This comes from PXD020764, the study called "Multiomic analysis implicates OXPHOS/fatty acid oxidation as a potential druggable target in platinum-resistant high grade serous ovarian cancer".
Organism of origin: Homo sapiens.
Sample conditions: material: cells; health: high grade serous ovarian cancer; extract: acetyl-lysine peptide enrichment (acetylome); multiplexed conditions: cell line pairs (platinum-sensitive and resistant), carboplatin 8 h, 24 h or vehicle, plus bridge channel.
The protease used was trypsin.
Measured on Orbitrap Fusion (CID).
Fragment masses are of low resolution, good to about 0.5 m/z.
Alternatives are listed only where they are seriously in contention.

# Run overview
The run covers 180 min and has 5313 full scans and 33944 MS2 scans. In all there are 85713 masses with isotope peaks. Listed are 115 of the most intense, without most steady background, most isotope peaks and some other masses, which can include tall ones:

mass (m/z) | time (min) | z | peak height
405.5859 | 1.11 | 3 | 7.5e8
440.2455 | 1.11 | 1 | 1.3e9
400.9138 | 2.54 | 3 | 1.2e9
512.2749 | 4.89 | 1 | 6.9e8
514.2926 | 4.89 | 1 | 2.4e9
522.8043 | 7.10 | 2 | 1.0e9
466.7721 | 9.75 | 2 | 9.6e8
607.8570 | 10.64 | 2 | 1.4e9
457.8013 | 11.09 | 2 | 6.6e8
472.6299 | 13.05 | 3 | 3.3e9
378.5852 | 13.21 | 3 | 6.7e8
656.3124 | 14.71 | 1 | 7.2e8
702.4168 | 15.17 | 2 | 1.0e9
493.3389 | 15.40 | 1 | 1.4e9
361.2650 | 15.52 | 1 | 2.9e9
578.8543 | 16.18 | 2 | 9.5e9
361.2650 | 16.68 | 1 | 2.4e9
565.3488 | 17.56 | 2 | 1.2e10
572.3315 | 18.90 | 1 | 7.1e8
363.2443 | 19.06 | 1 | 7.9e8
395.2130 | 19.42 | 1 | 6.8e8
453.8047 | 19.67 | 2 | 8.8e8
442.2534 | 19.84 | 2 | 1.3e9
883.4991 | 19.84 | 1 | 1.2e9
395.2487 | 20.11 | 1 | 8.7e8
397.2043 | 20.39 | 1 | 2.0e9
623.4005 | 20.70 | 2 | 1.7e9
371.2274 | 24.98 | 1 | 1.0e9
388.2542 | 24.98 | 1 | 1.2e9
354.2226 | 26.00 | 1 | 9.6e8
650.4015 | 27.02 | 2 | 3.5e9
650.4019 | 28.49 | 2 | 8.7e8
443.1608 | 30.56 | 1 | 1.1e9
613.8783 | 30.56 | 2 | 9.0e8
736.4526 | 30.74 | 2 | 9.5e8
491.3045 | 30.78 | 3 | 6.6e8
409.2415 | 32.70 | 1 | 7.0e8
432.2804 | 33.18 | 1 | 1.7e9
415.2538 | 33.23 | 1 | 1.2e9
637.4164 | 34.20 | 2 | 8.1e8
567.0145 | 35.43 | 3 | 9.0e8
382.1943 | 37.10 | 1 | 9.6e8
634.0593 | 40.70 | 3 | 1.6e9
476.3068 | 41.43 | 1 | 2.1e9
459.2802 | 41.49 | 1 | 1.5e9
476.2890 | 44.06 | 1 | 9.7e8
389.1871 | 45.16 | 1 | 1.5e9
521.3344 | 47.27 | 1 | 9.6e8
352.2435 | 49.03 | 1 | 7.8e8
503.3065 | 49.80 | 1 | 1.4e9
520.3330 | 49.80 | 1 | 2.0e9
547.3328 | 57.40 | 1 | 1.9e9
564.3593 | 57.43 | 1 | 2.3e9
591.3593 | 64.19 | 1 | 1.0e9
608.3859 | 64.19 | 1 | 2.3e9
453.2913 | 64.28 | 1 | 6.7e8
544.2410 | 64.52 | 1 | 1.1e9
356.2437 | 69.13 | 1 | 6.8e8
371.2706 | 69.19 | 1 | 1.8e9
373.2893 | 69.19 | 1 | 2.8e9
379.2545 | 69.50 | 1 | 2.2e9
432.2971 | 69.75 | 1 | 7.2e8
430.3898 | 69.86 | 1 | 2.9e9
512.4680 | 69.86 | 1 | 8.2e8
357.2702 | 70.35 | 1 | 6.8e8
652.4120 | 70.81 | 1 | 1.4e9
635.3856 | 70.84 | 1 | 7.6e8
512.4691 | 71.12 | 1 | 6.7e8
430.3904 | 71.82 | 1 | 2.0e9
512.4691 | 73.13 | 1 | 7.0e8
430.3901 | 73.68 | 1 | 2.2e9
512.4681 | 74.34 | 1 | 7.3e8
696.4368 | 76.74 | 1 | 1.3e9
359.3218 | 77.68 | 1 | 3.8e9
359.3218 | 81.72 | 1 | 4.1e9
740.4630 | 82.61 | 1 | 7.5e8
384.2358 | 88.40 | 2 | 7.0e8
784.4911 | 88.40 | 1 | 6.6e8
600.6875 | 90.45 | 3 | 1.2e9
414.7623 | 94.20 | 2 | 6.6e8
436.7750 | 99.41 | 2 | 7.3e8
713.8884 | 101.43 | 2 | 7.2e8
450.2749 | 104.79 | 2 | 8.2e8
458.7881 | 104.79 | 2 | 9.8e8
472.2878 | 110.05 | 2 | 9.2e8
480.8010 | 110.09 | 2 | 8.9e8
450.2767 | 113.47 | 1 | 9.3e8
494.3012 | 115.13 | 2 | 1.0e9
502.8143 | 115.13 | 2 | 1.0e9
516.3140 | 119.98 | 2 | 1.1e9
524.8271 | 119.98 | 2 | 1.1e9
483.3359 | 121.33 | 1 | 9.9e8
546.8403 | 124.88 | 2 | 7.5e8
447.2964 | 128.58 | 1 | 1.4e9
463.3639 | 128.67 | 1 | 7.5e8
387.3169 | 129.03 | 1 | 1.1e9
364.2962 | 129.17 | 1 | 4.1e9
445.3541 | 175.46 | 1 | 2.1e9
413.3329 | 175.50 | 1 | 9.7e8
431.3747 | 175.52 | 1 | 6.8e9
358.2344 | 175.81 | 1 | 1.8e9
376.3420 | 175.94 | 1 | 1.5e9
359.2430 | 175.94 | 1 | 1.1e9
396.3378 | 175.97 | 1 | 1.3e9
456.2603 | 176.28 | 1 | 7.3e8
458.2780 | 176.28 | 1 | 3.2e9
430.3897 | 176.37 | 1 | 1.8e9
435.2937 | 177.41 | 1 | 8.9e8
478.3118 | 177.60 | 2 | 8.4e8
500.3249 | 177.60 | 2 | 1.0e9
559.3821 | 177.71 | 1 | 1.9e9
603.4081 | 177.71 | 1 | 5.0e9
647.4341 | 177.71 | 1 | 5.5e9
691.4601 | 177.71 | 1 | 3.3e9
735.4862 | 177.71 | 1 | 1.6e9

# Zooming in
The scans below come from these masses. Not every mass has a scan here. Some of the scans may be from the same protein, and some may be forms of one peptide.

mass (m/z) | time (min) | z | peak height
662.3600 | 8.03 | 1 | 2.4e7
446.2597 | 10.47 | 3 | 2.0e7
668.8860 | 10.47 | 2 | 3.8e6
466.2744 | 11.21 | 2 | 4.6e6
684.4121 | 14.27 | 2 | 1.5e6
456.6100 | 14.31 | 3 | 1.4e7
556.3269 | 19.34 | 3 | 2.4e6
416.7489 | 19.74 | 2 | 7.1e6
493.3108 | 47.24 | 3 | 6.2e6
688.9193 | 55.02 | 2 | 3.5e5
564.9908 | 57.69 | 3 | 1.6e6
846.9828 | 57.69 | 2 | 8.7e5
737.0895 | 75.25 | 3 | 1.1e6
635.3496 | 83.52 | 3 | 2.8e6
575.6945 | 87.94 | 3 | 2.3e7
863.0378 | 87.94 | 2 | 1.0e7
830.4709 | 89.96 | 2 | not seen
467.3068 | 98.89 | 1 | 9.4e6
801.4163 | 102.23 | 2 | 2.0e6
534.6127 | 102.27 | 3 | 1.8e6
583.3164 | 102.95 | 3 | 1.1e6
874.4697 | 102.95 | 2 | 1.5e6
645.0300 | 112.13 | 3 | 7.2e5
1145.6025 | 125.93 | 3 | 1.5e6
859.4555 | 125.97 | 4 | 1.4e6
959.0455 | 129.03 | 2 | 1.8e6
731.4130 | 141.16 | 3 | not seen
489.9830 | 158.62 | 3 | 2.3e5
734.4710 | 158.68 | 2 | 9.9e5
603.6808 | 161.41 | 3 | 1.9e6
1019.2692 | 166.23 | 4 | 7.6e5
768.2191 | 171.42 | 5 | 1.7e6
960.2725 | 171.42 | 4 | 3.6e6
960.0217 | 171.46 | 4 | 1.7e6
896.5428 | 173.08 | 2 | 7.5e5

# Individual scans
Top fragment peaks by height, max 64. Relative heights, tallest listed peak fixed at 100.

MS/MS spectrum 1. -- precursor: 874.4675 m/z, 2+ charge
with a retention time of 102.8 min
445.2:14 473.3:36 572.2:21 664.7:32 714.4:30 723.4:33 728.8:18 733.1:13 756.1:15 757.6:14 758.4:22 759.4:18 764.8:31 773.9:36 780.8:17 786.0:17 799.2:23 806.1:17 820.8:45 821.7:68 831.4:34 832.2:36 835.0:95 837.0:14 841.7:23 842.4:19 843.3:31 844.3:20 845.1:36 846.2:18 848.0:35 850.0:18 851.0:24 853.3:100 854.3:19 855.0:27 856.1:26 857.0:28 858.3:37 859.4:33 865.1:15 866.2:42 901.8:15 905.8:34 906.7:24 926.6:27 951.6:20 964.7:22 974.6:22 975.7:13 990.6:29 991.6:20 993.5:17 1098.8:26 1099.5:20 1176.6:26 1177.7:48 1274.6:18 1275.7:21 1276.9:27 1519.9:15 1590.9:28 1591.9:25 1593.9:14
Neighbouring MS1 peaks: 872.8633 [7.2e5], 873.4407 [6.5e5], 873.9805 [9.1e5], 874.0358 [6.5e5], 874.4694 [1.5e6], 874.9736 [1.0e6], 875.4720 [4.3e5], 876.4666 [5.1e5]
Identified fragments: y8 843.3, y9 990.6, y11 1176.6, y12 1275.7, b2 473.3, b3 572.2, b5 758.4, b7-H2O 974.6, a2 445.2, y8 isotope 844.3, b7-H2O isotope 975.7, y9 isotope 991.6
ID: (+229.16)-GWVGEFSLSVGPQR - highly likely
Source protein: 182 kDa tankyrase-1-binding protein (TNKS1BP1, Q9C0C2)

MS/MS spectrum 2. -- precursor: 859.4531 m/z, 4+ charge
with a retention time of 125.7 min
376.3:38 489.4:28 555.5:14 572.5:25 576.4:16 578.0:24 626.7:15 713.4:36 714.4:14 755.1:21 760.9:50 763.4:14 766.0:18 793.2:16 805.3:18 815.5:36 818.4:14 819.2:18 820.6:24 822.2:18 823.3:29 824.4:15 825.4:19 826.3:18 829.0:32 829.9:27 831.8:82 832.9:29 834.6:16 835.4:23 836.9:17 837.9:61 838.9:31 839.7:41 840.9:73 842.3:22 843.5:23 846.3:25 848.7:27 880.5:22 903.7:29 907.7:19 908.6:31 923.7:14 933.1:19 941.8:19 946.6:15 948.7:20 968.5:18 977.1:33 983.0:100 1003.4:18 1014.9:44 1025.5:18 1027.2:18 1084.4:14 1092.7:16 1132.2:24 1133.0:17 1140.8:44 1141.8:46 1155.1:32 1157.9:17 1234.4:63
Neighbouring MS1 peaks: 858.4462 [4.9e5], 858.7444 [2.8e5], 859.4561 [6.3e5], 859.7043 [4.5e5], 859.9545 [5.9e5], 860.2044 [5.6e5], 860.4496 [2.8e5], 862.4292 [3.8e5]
Identified fragments: y1 376.3, y2 489.4, y3 576.4, y5 805.3, y12++ 837.9, y13++ 903.7, y17++ 1140.8, y17+++ 760.9, b3 555.5, b5 713.4, b15++ 880.5, b19++ 1084.4, y6 or b8 968.5, b5 isotope 714.4
ID: (+229.16)-VIISAPSADAPMFVMGVNHEK(+42.01)YDNSLK(+229.16) with an M+1 precursor - highly likely
Source protein: Glyceraldehyde-3-phosphate dehydrogenase (GAPDH, P04406)

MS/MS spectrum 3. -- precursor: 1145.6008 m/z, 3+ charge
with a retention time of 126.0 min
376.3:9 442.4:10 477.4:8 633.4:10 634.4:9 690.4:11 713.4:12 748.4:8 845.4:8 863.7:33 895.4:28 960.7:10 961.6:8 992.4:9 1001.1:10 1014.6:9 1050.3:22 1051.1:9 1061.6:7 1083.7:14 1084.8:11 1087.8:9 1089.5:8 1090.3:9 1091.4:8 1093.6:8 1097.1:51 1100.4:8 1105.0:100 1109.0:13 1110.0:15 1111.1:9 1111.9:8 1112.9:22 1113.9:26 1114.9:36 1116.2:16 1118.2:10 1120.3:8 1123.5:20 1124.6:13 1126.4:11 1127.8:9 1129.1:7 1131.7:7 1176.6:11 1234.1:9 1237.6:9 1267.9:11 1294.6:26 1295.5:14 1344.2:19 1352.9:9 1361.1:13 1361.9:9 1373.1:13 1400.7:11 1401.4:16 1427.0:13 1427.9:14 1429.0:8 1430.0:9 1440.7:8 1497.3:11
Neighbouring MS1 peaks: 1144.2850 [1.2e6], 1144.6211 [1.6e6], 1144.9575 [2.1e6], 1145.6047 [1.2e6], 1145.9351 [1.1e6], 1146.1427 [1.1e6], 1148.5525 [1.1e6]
Identified fragments: y1 376.3, y4 690.4, y8 1267.9, y18++ 1176.6, y24++ 1440.7, y25++ 1497.3, b2 442.4, b5 713.4, b9 1083.7, b23++ 1373.1, y19++ or b21++ 1234.1
ID: (+229.16)-VIISAPSADAPMFVMGVN(+0.98)HEK(+42.01)YDNSLK(+229.16) - less likely
Source protein: Glyceraldehyde-3-phosphate dehydrogenase (GAPDH, P04406), if the peptide is right

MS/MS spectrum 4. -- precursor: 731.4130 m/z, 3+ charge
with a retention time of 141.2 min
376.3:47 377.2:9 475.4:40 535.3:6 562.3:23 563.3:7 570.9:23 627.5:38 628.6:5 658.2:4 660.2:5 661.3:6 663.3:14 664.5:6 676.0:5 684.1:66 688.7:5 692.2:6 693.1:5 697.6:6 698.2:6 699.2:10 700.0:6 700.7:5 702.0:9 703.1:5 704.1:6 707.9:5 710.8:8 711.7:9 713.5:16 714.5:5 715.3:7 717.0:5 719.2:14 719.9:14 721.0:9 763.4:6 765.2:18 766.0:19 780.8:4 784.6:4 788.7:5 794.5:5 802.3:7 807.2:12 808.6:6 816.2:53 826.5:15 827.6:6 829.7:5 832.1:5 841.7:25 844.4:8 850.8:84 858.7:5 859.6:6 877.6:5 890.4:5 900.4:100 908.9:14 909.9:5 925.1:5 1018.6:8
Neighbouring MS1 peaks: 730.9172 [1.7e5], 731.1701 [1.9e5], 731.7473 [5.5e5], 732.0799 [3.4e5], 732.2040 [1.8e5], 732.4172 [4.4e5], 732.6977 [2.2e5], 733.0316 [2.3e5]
Identified fragments: y1 376.3, y2 475.4, y3 562.3, y4 663.3, y5 826.5, y11++ 707.9, b7++ 535.3, b8++ 570.9, b9++ 627.5, b10++ 684.1, b11++ 765.2, b12++ 816.2, b12-H2O++ 807.2, b14++ or y14++ 908.9, y3 isotope 563.3, y4 isotope 664.5, y5 isotope 827.6
ID: (+229.16)-FC(+57.02)LQYGAALIYTSVK(+229.16) - almost certain
Source protein: Cytoplasmic dynein 1 light intermediate chain 1 (DYNC1LI1, Q9Y6G9) (or a close relative)

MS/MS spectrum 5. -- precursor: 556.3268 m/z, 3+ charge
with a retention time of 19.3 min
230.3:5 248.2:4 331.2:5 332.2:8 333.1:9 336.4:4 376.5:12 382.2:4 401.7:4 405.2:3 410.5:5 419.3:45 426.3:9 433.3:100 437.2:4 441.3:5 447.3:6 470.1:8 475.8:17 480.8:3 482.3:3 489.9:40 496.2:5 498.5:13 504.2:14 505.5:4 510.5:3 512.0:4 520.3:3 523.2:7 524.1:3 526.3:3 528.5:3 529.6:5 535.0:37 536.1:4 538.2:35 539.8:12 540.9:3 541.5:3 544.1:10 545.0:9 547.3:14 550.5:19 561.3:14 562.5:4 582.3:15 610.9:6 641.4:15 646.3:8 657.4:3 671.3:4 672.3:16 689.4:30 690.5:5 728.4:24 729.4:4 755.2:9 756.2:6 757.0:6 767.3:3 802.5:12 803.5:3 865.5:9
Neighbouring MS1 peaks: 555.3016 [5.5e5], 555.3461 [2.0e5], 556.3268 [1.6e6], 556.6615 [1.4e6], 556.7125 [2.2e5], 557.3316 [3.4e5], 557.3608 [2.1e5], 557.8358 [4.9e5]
Identified fragments: y2 447.3, y3 504.2, y4 561.3, y5 689.4, y6 802.5, b4 657.4, b5 728.4, b6 865.5, b6++ 433.3, b7++ 489.9, b10++ 610.9, b11++ 646.3, y5-NH3 672.3, a1 331.2, b9++ or b3-H2O 582.3, precursor-H2O+++ 550.5, y4 isotope 562.5, y5 isotope 690.5, b5 isotope 729.4, y6 isotope 803.5
ID: (+229.16)-EK(+42.01)AGAHLQGGAK(+229.16) - almost certain
Source protein: Glyceraldehyde-3-phosphate dehydrogenase (GAPDH, P04406)

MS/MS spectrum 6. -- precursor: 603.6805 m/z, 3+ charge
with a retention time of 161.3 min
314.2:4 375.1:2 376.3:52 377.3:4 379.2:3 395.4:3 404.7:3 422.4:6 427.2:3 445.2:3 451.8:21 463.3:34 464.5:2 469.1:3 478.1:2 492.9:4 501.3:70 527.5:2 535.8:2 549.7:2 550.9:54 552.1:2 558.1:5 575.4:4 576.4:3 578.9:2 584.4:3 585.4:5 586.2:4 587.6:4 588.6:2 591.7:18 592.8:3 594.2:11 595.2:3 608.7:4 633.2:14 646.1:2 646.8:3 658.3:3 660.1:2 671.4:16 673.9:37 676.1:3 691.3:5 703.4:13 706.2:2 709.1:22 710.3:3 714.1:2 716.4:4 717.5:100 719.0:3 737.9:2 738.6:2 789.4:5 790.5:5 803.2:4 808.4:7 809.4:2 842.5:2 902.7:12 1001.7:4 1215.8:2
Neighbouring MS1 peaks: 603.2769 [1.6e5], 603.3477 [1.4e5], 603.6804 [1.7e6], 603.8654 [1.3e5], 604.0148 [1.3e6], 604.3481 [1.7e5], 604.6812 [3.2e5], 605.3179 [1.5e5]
Identified fragments: y1 376.3, y2 463.3, y3 594.2, y5 808.4, y5++ 404.7, b4 658.3, b5 789.4, b6++ 451.8, b7 1001.7, b7++ 501.3, b8++ 550.9, b10++ 673.9, b11++ 717.5, y4-H2O 691.3, y1 isotope 377.3, y2 isotope 464.5, y3 isotope 595.2, y5 isotope 809.4
ID: (+229.16)-DTLVMLVVDMSK(+229.16) - almost certain
Source protein: Cytoplasmic dynein 1 light intermediate chain 1 (DYNC1LI1, Q9Y6G9)

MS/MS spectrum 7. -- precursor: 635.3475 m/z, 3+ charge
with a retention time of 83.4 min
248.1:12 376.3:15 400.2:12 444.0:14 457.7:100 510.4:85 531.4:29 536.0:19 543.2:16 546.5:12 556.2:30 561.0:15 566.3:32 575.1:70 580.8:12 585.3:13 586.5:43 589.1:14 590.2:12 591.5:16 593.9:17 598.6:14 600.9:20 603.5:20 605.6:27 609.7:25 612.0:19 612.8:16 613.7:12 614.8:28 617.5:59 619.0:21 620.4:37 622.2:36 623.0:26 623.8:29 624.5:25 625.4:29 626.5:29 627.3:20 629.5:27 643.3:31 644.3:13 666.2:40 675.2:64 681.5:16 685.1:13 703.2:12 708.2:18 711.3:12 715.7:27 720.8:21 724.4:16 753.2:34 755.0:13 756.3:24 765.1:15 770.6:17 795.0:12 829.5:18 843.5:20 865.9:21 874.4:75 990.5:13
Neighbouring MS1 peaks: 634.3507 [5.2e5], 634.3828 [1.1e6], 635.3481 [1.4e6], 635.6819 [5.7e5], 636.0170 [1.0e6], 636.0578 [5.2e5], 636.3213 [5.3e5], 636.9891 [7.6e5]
Identified fragments: y3 400.2, y5 556.2, y6 643.3, y8 843.5, y9 990.5, y11++ 589.1, b7++ 531.4, b8++ 575.1, b10++ 675.2, b11++ 724.4, b12++ 753.2, y6-H2O 625.4, b10-H2O++ 666.2, b6++ or y4 457.7, y6 isotope 644.3
ID: (+229.16)-RGWVGEFSLSVGPQR - almost certain
Source protein: 182 kDa tankyrase-1-binding protein (TNKS1BP1, Q9C0C2)

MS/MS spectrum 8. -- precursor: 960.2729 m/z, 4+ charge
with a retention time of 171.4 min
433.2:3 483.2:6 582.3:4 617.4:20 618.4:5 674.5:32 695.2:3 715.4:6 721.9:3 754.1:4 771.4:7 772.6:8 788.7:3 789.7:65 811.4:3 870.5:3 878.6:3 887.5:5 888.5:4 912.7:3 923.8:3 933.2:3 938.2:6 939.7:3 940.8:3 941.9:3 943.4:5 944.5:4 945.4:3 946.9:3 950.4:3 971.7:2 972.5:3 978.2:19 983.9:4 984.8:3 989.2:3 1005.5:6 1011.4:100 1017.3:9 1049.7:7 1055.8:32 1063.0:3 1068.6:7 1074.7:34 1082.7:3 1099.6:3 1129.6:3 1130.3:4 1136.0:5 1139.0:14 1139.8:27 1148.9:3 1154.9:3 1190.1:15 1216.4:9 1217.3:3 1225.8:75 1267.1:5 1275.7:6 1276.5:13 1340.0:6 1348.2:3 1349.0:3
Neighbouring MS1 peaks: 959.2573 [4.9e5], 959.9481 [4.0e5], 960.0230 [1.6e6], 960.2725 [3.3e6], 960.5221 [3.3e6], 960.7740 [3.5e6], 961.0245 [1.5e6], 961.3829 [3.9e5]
Identified fragments: y4 617.4, y5 674.5, y6 789.7, b18++ 1082.7, b19++ 1139.0, b20++ 1190.1, b23++ 1340.0, b26+++ 1017.3, b28+++ 1074.7, y8-H2O 971.7, b21-H2O++ 1216.4, y4 isotope 618.4
ID: (+229.16)-VIHDNFGIVEGLMTTVHAITATQK(+42.01)TVDGPSGK(+229.16) with an M+1 precursor - almost certain
Source protein: Glyceraldehyde-3-phosphate dehydrogenase (GAPDH, P04406)

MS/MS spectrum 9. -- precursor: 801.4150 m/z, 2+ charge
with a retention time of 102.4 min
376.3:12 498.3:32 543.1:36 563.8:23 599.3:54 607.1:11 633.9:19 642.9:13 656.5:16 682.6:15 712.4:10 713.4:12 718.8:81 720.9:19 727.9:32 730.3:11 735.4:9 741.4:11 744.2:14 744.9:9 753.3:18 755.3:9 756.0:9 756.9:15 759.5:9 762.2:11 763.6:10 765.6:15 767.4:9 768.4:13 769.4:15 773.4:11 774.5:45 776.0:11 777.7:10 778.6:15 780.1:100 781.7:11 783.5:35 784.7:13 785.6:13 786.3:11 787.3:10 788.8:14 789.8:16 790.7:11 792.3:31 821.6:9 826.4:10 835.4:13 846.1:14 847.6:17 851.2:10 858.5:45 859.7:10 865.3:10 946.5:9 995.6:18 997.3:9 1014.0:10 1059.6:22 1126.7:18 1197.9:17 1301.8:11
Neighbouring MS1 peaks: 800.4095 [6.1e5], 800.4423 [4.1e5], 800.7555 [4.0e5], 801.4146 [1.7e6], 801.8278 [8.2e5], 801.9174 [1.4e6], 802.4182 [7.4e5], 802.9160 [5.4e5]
Identified fragments: y6 744.2, y8 946.5, y9 1059.6, b3 543.1, b4 656.5, b6 858.5, b7 995.6, b7++ 498.3, b8 1126.7, b9 1197.9, b9++ 599.3, b11++ 727.9, b5-H2O 769.4, a5 759.5, precursor-H2O++ 792.3
ID: (+229.16)-VVDLMAHMASK(+42.01)E - almost certain
Source protein: Glyceraldehyde-3-phosphate dehydrogenase (GAPDH, P04406)

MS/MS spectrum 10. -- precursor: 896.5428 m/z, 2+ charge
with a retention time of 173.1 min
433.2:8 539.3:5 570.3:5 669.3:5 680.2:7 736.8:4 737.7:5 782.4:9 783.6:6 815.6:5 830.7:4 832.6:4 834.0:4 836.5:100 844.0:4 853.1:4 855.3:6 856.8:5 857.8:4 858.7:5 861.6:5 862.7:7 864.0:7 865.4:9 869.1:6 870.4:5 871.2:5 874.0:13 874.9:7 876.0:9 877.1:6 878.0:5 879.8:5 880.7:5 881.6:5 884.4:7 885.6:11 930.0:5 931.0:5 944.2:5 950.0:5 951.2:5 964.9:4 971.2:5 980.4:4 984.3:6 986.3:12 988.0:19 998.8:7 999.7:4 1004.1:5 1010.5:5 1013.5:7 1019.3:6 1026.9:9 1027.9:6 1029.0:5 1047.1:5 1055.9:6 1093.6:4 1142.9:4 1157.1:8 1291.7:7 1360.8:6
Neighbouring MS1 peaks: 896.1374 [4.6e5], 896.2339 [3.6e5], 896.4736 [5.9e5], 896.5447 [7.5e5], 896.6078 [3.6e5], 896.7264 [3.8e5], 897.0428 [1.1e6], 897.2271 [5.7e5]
Identified fragments: y2 433.2, y6 1010.5, b4 570.3, b5 669.3, b6 782.4
ID: (+229.16)-GLVAVLLYWDGK(+229.16) - more likely than not
Source protein: Nuclear pore complex protein Nup205 (NUP205, Q92621), if the peptide is right

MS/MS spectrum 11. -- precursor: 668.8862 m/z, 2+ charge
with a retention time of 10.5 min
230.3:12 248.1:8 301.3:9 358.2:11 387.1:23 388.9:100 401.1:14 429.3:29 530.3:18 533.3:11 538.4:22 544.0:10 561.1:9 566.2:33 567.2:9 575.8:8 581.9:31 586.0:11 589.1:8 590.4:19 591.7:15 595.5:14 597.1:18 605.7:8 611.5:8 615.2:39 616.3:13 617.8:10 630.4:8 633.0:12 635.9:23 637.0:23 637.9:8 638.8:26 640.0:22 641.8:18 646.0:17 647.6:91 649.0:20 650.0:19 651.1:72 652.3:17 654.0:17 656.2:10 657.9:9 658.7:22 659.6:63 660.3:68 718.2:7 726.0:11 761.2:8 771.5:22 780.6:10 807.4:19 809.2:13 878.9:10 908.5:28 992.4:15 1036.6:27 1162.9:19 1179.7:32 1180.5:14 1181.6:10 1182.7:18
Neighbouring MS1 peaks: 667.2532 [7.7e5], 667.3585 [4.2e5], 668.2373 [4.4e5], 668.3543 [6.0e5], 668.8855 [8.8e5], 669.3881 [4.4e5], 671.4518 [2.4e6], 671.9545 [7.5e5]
Identified fragments: y5 530.3, y7 771.5, y8 908.5, y10 1036.6, b1 301.3, b2 358.2, b3 429.3, b4 566.2, b6 807.4, b10++ 581.9, a4 538.4, precursor-H2O++ 660.3, b4 isotope 567.2
ID: (+229.16)-AGAHLQGGAK(+42.01)R - almost certain
Source protein: Glyceraldehyde-3-phosphate dehydrogenase (GAPDH, P04406)

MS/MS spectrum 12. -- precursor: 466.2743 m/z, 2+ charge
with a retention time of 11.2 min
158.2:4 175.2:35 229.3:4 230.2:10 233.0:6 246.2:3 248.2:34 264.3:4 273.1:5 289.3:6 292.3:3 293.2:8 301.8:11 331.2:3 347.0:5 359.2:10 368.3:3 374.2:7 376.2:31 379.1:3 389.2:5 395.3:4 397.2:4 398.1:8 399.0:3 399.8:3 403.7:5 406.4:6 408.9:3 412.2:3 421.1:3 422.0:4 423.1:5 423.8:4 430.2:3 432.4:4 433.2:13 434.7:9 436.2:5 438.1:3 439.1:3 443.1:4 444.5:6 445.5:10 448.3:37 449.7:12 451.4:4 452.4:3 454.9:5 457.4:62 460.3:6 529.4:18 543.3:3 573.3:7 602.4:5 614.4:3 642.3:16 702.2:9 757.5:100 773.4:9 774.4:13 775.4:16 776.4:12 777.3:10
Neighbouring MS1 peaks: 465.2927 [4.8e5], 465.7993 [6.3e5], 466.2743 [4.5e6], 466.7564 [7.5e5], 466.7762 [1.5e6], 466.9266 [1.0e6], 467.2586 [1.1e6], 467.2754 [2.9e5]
Identified fragments: nothing assigned
ID: unidentified

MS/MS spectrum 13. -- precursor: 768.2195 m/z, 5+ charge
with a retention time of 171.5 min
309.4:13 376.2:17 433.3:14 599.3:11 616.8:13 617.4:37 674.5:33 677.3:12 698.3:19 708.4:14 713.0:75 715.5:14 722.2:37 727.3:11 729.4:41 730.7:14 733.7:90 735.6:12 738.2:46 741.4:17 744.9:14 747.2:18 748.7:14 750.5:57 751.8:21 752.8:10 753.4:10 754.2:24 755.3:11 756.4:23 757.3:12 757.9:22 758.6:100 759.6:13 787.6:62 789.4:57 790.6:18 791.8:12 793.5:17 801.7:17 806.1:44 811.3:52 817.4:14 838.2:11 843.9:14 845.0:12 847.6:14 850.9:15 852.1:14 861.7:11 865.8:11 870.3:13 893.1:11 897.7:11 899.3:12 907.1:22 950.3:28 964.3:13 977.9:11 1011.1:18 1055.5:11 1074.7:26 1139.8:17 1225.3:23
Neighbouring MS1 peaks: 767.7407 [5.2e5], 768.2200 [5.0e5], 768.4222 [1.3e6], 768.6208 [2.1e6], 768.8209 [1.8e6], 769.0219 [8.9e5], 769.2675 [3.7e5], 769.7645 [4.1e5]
Identified fragments: y1 376.2, y2 433.3, y4 617.4, y4++ 309.4, y5 674.5, y6 789.4, b18+++ 722.2, b21++ 1225.3, b21+++ 817.4, b27+++ 1055.5, y4-H2O 599.3, y6 isotope 790.6
ID: (+229.16)-VIHDNFGIVEGLMTTVHAITATQK(+42.01)TVDGPSGK(+229.16) - highly likely
Source protein: Glyceraldehyde-3-phosphate dehydrogenase (GAPDH, P04406)

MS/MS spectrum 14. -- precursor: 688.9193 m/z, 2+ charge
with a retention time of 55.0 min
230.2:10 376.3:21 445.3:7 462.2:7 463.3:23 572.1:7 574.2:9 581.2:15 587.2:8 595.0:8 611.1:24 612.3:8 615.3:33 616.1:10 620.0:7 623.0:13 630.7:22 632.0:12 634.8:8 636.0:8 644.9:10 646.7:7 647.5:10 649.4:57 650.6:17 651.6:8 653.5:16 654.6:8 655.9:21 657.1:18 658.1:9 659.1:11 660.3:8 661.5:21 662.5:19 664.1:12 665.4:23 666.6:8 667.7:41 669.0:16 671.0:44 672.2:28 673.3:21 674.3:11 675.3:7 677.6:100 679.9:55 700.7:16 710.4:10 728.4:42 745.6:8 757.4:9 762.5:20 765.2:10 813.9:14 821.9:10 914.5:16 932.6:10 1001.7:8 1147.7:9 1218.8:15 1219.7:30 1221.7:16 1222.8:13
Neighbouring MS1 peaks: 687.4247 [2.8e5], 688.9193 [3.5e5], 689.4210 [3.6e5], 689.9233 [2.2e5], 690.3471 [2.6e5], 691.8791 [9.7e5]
Identified fragments: y1 376.3, y2 463.3, y3 649.4, y4 762.5, y5 932.6, b4 615.3, b5 728.4, b6 914.5, b7 1001.7, b5-H2O 710.4, precursor-H2O++ 679.9, b4 isotope 616.1
ID: (+229.16)-GSAK(+42.01)IWSK(+229.16) - almost certain
Source protein: COP9 signalosome complex subunit 7a (COPS7A, Q9UBW8)

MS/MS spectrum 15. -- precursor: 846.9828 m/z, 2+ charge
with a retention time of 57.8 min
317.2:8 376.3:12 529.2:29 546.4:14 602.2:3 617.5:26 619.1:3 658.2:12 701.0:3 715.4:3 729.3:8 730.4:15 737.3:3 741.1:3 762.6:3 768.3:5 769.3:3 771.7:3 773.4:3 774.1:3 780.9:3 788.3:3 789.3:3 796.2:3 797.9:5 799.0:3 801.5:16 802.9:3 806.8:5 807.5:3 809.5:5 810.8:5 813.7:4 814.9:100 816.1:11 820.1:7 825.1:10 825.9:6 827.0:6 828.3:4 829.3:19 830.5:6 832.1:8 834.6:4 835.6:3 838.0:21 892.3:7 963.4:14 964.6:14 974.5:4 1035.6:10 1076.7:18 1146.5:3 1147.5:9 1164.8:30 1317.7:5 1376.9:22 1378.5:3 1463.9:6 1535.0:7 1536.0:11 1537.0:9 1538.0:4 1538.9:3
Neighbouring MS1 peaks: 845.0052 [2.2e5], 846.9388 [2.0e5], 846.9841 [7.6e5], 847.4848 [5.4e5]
Identified fragments: y1 376.3, y2 546.4, y3 617.5, y4 730.4, y5 801.5, y6 964.6, y7 1035.6, y8 1164.8, y10 1376.9, b1 317.2, b3 529.2, b4 658.2, b5 729.3, b6 892.3, b7 963.4, b8 1076.7, b9 1147.5, b10 1317.7, precursor-H2O++ 838.0
ID: (+229.16)-SPDEAYAIAK(+42.01)K(+229.16) - almost certain
Source protein: Succinate--CoA ligase [ADP-forming] subunit beta, mitochondrial (SUCLA2, Q9P2R7)

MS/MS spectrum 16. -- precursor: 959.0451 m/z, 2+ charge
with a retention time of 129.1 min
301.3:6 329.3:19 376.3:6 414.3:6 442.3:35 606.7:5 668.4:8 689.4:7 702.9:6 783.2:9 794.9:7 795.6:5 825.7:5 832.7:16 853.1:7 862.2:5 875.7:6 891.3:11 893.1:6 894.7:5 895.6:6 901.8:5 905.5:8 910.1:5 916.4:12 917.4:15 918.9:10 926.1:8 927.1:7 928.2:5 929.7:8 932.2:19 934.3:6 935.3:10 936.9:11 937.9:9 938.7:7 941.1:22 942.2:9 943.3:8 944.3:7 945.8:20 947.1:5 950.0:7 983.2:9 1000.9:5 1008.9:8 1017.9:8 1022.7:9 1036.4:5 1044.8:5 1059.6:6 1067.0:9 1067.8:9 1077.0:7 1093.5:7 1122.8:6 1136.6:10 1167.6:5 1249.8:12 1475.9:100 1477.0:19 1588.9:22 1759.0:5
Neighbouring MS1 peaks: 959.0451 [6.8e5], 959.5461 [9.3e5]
Identified fragments: y9 1022.7, y10 1136.6, y11 1249.8, y13 1475.9, y14 1588.9, b1 329.3, b2 442.3, b4 668.4, b6 895.6, b8 1122.8, y3-NH3 376.3, a1 301.3, a2 414.3, precursor-H2O++ 950.0, y13 isotope 1477.0
ID: (+229.16)-VIPELNGK(+42.01)LTGMAFR - almost certain
Source protein: Glyceraldehyde-3-phosphate dehydrogenase (GAPDH, P04406)

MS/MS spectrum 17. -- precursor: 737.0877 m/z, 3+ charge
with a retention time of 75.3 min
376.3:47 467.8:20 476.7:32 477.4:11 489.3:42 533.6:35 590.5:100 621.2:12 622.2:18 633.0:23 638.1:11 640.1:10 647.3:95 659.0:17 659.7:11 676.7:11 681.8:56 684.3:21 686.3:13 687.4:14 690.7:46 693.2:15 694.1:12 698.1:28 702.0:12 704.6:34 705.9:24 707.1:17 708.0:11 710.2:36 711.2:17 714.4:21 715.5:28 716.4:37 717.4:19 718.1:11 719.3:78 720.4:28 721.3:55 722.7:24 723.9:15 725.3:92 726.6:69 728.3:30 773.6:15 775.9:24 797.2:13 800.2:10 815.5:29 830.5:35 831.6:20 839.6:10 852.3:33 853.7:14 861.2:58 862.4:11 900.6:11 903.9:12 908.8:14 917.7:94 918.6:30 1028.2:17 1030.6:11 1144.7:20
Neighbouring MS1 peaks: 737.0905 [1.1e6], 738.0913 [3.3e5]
Identified fragments: y1 376.3, y2 489.3, y4 773.6, y5 830.5, y8 1144.7, y10++ 698.1, b4 714.4, b5 815.5, b6++ 476.7, b7++ 533.6, b8++ 590.5, b9++ 647.3, b10++ 690.7, b11++ 719.3, b12++ 775.9, b13++ 861.2, y6-NH3 900.6, b9-H2O++ 638.1, y6 or b14++ 917.7, y5 isotope 831.6
ID: (+229.16)-C(+57.02)PNLTHLNLSGNK(+42.01)IK(+229.16) - almost certain
Source protein: Acidic leucine-rich nuclear phosphoprotein 32 family member A (ANP32A, P39687)

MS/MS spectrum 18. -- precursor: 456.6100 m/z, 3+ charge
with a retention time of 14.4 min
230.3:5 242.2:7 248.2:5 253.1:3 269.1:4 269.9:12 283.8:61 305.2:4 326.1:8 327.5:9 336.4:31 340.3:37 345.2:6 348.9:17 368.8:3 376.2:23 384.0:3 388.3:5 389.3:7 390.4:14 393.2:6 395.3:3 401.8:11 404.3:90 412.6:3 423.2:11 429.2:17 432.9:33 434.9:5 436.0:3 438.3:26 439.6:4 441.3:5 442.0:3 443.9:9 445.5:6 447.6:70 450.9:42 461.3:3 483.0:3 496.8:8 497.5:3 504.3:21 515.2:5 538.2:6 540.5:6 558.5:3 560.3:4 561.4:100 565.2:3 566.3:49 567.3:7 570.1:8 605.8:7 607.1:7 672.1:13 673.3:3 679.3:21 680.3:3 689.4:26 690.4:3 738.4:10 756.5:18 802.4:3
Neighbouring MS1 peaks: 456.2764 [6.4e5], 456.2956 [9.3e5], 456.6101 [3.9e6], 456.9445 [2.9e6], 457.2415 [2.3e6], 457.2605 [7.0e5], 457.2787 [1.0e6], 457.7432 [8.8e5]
Relative to scan 11, this peptide measures about 31.05 Da heavier. The peaks in common include that scan's b3 and b4. Shifted by that mass: that scan's y5 to 561.4 (y4 here), y7 to 802.4 (y6 here).
Identified fragments: y1 376.2, y3 504.3, y4 561.4, y5 689.4, y5++ 345.2, y6 802.4, y6++ 401.8, b3 429.2, b4 566.3, b4++ 283.8, b5 679.3, b5++ 340.3, b6++ 404.3, b7++ 432.9, b9++ 496.8, precursor-H2O+++ 450.9, b4 isotope 567.3, b5 isotope 680.3, y5 isotope 690.4
ID: (+229.16)-AGAHLQGGAK(+229.16) - almost certain
Source protein: Glyceraldehyde-3-phosphate dehydrogenase (GAPDH, P04406)

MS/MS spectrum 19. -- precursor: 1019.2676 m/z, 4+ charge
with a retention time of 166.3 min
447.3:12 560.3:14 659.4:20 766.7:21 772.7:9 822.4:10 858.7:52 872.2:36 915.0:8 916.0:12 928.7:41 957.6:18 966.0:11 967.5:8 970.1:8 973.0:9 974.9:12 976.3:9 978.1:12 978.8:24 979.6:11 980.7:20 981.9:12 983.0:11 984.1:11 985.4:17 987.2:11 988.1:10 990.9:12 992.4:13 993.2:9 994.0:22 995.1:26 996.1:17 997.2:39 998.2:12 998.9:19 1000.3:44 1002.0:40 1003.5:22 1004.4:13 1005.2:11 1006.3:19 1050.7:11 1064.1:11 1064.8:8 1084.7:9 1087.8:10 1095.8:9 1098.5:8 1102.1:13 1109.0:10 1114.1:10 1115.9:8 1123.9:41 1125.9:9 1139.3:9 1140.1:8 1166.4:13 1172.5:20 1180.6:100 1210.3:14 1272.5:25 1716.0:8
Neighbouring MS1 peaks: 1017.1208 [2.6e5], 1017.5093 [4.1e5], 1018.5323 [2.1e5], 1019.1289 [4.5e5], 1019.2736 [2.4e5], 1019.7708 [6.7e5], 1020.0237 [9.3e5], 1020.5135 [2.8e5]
Identified fragments: y4 447.3, y5 560.3, y6 659.4, y14++ 766.7, y16 1716.0, y16++ 858.7, y17++ 915.0, b13++ 822.4, b14++ 872.2, b15++ 928.7, b20++ 1180.6, b22++ 1272.5, y20-H2O++ 1050.7, b19++ or y32+++ 1123.9
ID: (+229.16)-VMDMLHSMGPDTVVITSSDLPSPQGSNYLIVLGSQR - highly likely
Source protein: Pyridoxal kinase (PDXK, O00764)

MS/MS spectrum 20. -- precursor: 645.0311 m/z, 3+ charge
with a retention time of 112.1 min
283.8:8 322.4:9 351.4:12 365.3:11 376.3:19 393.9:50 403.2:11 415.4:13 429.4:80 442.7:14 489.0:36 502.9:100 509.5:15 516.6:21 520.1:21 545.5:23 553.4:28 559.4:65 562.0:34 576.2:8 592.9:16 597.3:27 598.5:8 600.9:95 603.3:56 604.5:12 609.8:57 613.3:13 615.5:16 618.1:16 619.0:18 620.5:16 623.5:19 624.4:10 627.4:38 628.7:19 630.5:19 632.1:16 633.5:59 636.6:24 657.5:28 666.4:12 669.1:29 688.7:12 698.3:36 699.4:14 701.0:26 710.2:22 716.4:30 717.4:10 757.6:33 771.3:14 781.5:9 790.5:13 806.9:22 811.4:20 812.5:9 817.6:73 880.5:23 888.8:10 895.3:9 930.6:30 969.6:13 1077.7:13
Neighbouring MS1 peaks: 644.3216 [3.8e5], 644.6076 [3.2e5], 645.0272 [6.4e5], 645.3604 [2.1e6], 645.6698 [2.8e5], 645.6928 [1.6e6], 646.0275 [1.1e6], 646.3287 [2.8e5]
Identified fragments: y5 597.3, y6 698.3, y7 811.4, y9++ 520.1, y11++ 633.5, b5 781.5, b8++ 562.0, b10++ 669.1, b12++ 771.3, b13++ 806.9, y6 isotope 699.4, y7 isotope 812.5
ID: (+229.16)-VIPELNGK(+42.01)LTGM(+15.99)AFR - almost certain
Source protein: Glyceraldehyde-3-phosphate dehydrogenase (GAPDH, P04406)

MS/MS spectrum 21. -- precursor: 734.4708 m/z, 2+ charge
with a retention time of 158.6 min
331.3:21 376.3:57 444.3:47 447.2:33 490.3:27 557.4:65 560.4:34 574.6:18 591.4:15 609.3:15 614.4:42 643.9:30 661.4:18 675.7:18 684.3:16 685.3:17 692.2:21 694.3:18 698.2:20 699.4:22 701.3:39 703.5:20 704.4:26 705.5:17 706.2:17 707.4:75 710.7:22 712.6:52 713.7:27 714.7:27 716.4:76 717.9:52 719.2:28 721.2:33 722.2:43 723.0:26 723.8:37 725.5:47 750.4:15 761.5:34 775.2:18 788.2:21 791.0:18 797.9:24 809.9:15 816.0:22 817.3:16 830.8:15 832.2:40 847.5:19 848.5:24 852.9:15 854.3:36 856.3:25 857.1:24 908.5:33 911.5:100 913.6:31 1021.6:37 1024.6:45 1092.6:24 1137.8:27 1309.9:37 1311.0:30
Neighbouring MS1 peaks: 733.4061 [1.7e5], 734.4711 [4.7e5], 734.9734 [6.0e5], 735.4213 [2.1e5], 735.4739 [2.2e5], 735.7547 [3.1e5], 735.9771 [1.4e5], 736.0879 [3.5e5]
Identified fragments: y1 376.3, y2 447.2, y3 560.4, y4 707.4, y5 854.3, y6 911.5, y7 1024.6, y8 1137.8, b1 331.3, b2 444.3, b3 557.4, b4 614.4, b5 761.5, b6 908.5, b7 1021.6, b8 1092.6, precursor-H2O++ 725.5
ID: (+229.16)-TLLGFFLAK(+229.16) - almost certain
Source protein: DNA polymerase alpha catalytic subunit (POLA1, P09884)

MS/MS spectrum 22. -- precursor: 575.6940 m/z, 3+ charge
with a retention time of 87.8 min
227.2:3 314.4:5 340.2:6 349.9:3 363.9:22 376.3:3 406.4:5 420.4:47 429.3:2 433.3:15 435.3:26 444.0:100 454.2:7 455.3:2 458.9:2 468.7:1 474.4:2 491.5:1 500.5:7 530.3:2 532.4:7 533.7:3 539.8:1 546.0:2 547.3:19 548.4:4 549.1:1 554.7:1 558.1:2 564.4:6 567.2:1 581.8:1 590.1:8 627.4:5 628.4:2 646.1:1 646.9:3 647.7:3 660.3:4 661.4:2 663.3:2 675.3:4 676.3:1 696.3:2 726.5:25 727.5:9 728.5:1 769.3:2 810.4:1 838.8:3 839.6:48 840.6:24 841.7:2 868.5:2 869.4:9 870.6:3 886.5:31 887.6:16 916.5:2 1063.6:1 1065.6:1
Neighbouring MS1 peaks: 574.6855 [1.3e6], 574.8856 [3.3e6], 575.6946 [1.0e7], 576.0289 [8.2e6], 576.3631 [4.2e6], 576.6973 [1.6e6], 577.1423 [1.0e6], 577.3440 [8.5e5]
Identified fragments: y1 376.3, y2 433.3, y3 547.3, y4 660.3, y6 886.5, y6++ 444.0, y7++ 500.5, b4 627.4, b5 726.5, b5++ 363.9, b6 839.6, b6++ 420.4, b8 1065.6, b9++ 590.1, b10++ 646.9, b11++ 675.3, y6-NH3 869.4, a3 429.3, y3 isotope 548.4, b4 isotope 628.4, y4 isotope 661.4, b5 isotope 727.5, b6 isotope 840.6, y6-NH3 isotope 870.6, y6 isotope 887.6
ID: (+229.16)-AVGK(+42.01)VIPELNGK(+229.16) - almost certain
Source protein: Glyceraldehyde-3-phosphate dehydrogenase (GAPDH, P04406)

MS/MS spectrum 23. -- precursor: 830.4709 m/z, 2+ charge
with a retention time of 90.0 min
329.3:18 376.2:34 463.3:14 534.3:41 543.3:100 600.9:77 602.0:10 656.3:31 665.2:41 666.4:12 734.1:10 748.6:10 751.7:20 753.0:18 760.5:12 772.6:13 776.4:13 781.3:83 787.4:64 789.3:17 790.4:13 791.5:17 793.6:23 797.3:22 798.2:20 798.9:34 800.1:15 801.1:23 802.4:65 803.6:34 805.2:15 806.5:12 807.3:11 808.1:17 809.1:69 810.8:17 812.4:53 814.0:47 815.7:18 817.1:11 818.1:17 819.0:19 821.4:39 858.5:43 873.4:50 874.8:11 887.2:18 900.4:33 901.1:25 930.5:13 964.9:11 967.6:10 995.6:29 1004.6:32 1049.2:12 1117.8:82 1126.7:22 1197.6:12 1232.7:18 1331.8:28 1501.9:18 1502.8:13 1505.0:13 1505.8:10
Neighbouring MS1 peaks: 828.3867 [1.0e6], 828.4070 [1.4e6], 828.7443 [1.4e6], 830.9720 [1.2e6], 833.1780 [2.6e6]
Compared with scan 9, this peptide measures about 58.11 Da heavier. Shared peaks include scan 9's b3, b4, b6, b7, b8 and b9. Shifted by that mass: that scan's y6 to 802.4 (y5 here), y8 to 1004.6 (y7 here), y9 to 1117.8 (y8 here).
Identified fragments: y1 376.2, y2 463.3, y3 534.3, y4 665.2, y5 802.4, y6 873.4, y7 1004.6, y8 1117.8, y9 1232.7, y10 1331.8, b1 329.3, b3 543.3, b4 656.3, b5 787.4, b6 858.5, b7 995.6, b8 1126.7, b9 1197.6, precursor-H2O++ 821.4, y4 isotope 666.4, y5 isotope 803.6
ID: (+229.16)-VVDLMAHMASK(+229.16) - almost certain
Source protein: Glyceraldehyde-3-phosphate dehydrogenase (GAPDH, P04406)

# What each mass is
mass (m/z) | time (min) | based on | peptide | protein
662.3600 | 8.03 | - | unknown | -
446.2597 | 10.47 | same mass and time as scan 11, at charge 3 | (+229.16)-AGAHLQGGAK(+42.01)R | GAPDH
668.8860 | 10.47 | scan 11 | (+229.16)-AGAHLQGGAK(+42.01)R | GAPDH
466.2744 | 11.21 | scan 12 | unknown | -
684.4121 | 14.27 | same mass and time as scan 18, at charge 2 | (+229.16)-AGAHLQGGAK(+229.16) | GAPDH
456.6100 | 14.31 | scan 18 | (+229.16)-AGAHLQGGAK(+229.16) | GAPDH
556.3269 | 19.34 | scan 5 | (+229.16)-EK(+42.01)AGAHLQGGAK(+229.16) | GAPDH
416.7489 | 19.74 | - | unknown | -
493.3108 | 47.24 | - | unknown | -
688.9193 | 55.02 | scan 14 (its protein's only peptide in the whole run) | (+229.16)-GSAK(+42.01)IWSK(+229.16) | COPS7A (rests on one peptide)
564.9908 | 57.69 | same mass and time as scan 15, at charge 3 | (+229.16)-SPDEAYAIAK(+42.01)K(+229.16) | SUCLA2
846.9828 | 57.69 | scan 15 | (+229.16)-SPDEAYAIAK(+42.01)K(+229.16) | SUCLA2
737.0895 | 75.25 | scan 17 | (+229.16)-C(+57.02)PNLTHLNLSGNK(+42.01)IK(+229.16) | ANP32A
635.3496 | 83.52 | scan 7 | (+229.16)-RGWVGEFSLSVGPQR | TNKS1BP1
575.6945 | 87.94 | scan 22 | (+229.16)-AVGK(+42.01)VIPELNGK(+229.16) | GAPDH
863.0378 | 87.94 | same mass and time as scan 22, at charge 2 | (+229.16)-AVGK(+42.01)VIPELNGK(+229.16) | GAPDH
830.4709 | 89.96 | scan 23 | (+229.16)-VVDLMAHMASK(+229.16) | GAPDH
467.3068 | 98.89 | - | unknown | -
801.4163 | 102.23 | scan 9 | (+229.16)-VVDLMAHMASK(+42.01)E | GAPDH
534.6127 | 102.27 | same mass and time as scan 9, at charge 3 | (+229.16)-VVDLMAHMASK(+42.01)E | GAPDH
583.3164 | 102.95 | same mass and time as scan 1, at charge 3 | (+229.16)-GWVGEFSLSVGPQR | TNKS1BP1
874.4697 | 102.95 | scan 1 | (+229.16)-GWVGEFSLSVGPQR | TNKS1BP1
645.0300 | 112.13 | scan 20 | (+229.16)-VIPELNGK(+42.01)LTGM(+15.99)AFR | GAPDH
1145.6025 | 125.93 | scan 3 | (+229.16)-VIISAPSADAPMFVMGVN(+0.98)HEK(+42.01)YDNSLK(+229.16) (only a guess) | GAPDH, if the peptide is right
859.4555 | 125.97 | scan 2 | (+229.16)-VIISAPSADAPMFVMGVNHEK(+42.01)YDNSLK(+229.16) with an M+1 precursor | GAPDH
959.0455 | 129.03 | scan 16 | (+229.16)-VIPELNGK(+42.01)LTGMAFR | GAPDH
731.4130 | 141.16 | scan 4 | (+229.16)-FC(+57.02)LQYGAALIYTSVK(+229.16) | DYNC1LI1 (or a close relative)
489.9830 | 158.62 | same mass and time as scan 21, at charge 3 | (+229.16)-TLLGFFLAK(+229.16) | POLA1
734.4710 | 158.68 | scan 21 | (+229.16)-TLLGFFLAK(+229.16) | POLA1
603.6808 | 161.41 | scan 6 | (+229.16)-DTLVMLVVDMSK(+229.16) | DYNC1LI1
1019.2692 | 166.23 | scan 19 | (+229.16)-VMDMLHSMGPDTVVITSSDLPSPQGSNYLIVLGSQR | PDXK
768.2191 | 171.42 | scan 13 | (+229.16)-VIHDNFGIVEGLMTTVHAITATQK(+42.01)TVDGPSGK(+229.16) | GAPDH
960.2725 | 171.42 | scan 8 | (+229.16)-VIHDNFGIVEGLMTTVHAITATQK(+42.01)TVDGPSGK(+229.16) with an M+1 precursor | GAPDH
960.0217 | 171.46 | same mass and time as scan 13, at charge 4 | (+229.16)-VIHDNFGIVEGLMTTVHAITATQK(+42.01)TVDGPSGK(+229.16) | GAPDH
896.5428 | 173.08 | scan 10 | (+229.16)-GLVAVLLYWDGK(+229.16) (uncertain) | NUP205, if the peptide is right

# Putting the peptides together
- Scans 1 and 7: 2 peptides of 182 kDa tankyrase-1-binding protein (TNKS1BP1, Q9C0C2). These scans cover residues 1084-1098 of its 1729 residues.
- Scans 2, 5, 8, 9, 11, 13, 16, 18, 20, 22 and 23: 9 peptides of Glyceraldehyde-3-phosphate dehydrogenase (GAPDH, P04406). These scans cover residues 106-145, 163-194, 216-234 and 324-335 of its 335 residues. Scan 3 may belong here too.
- Scans 4 and 6: 2 peptides of Cytoplasmic dynein 1 light intermediate chain 1 (DYNC1LI1, Q9Y6G9). These scans cover residues 143-154 and 274-288 of its 523 residues. 1 of the peptides could also come from a close relative.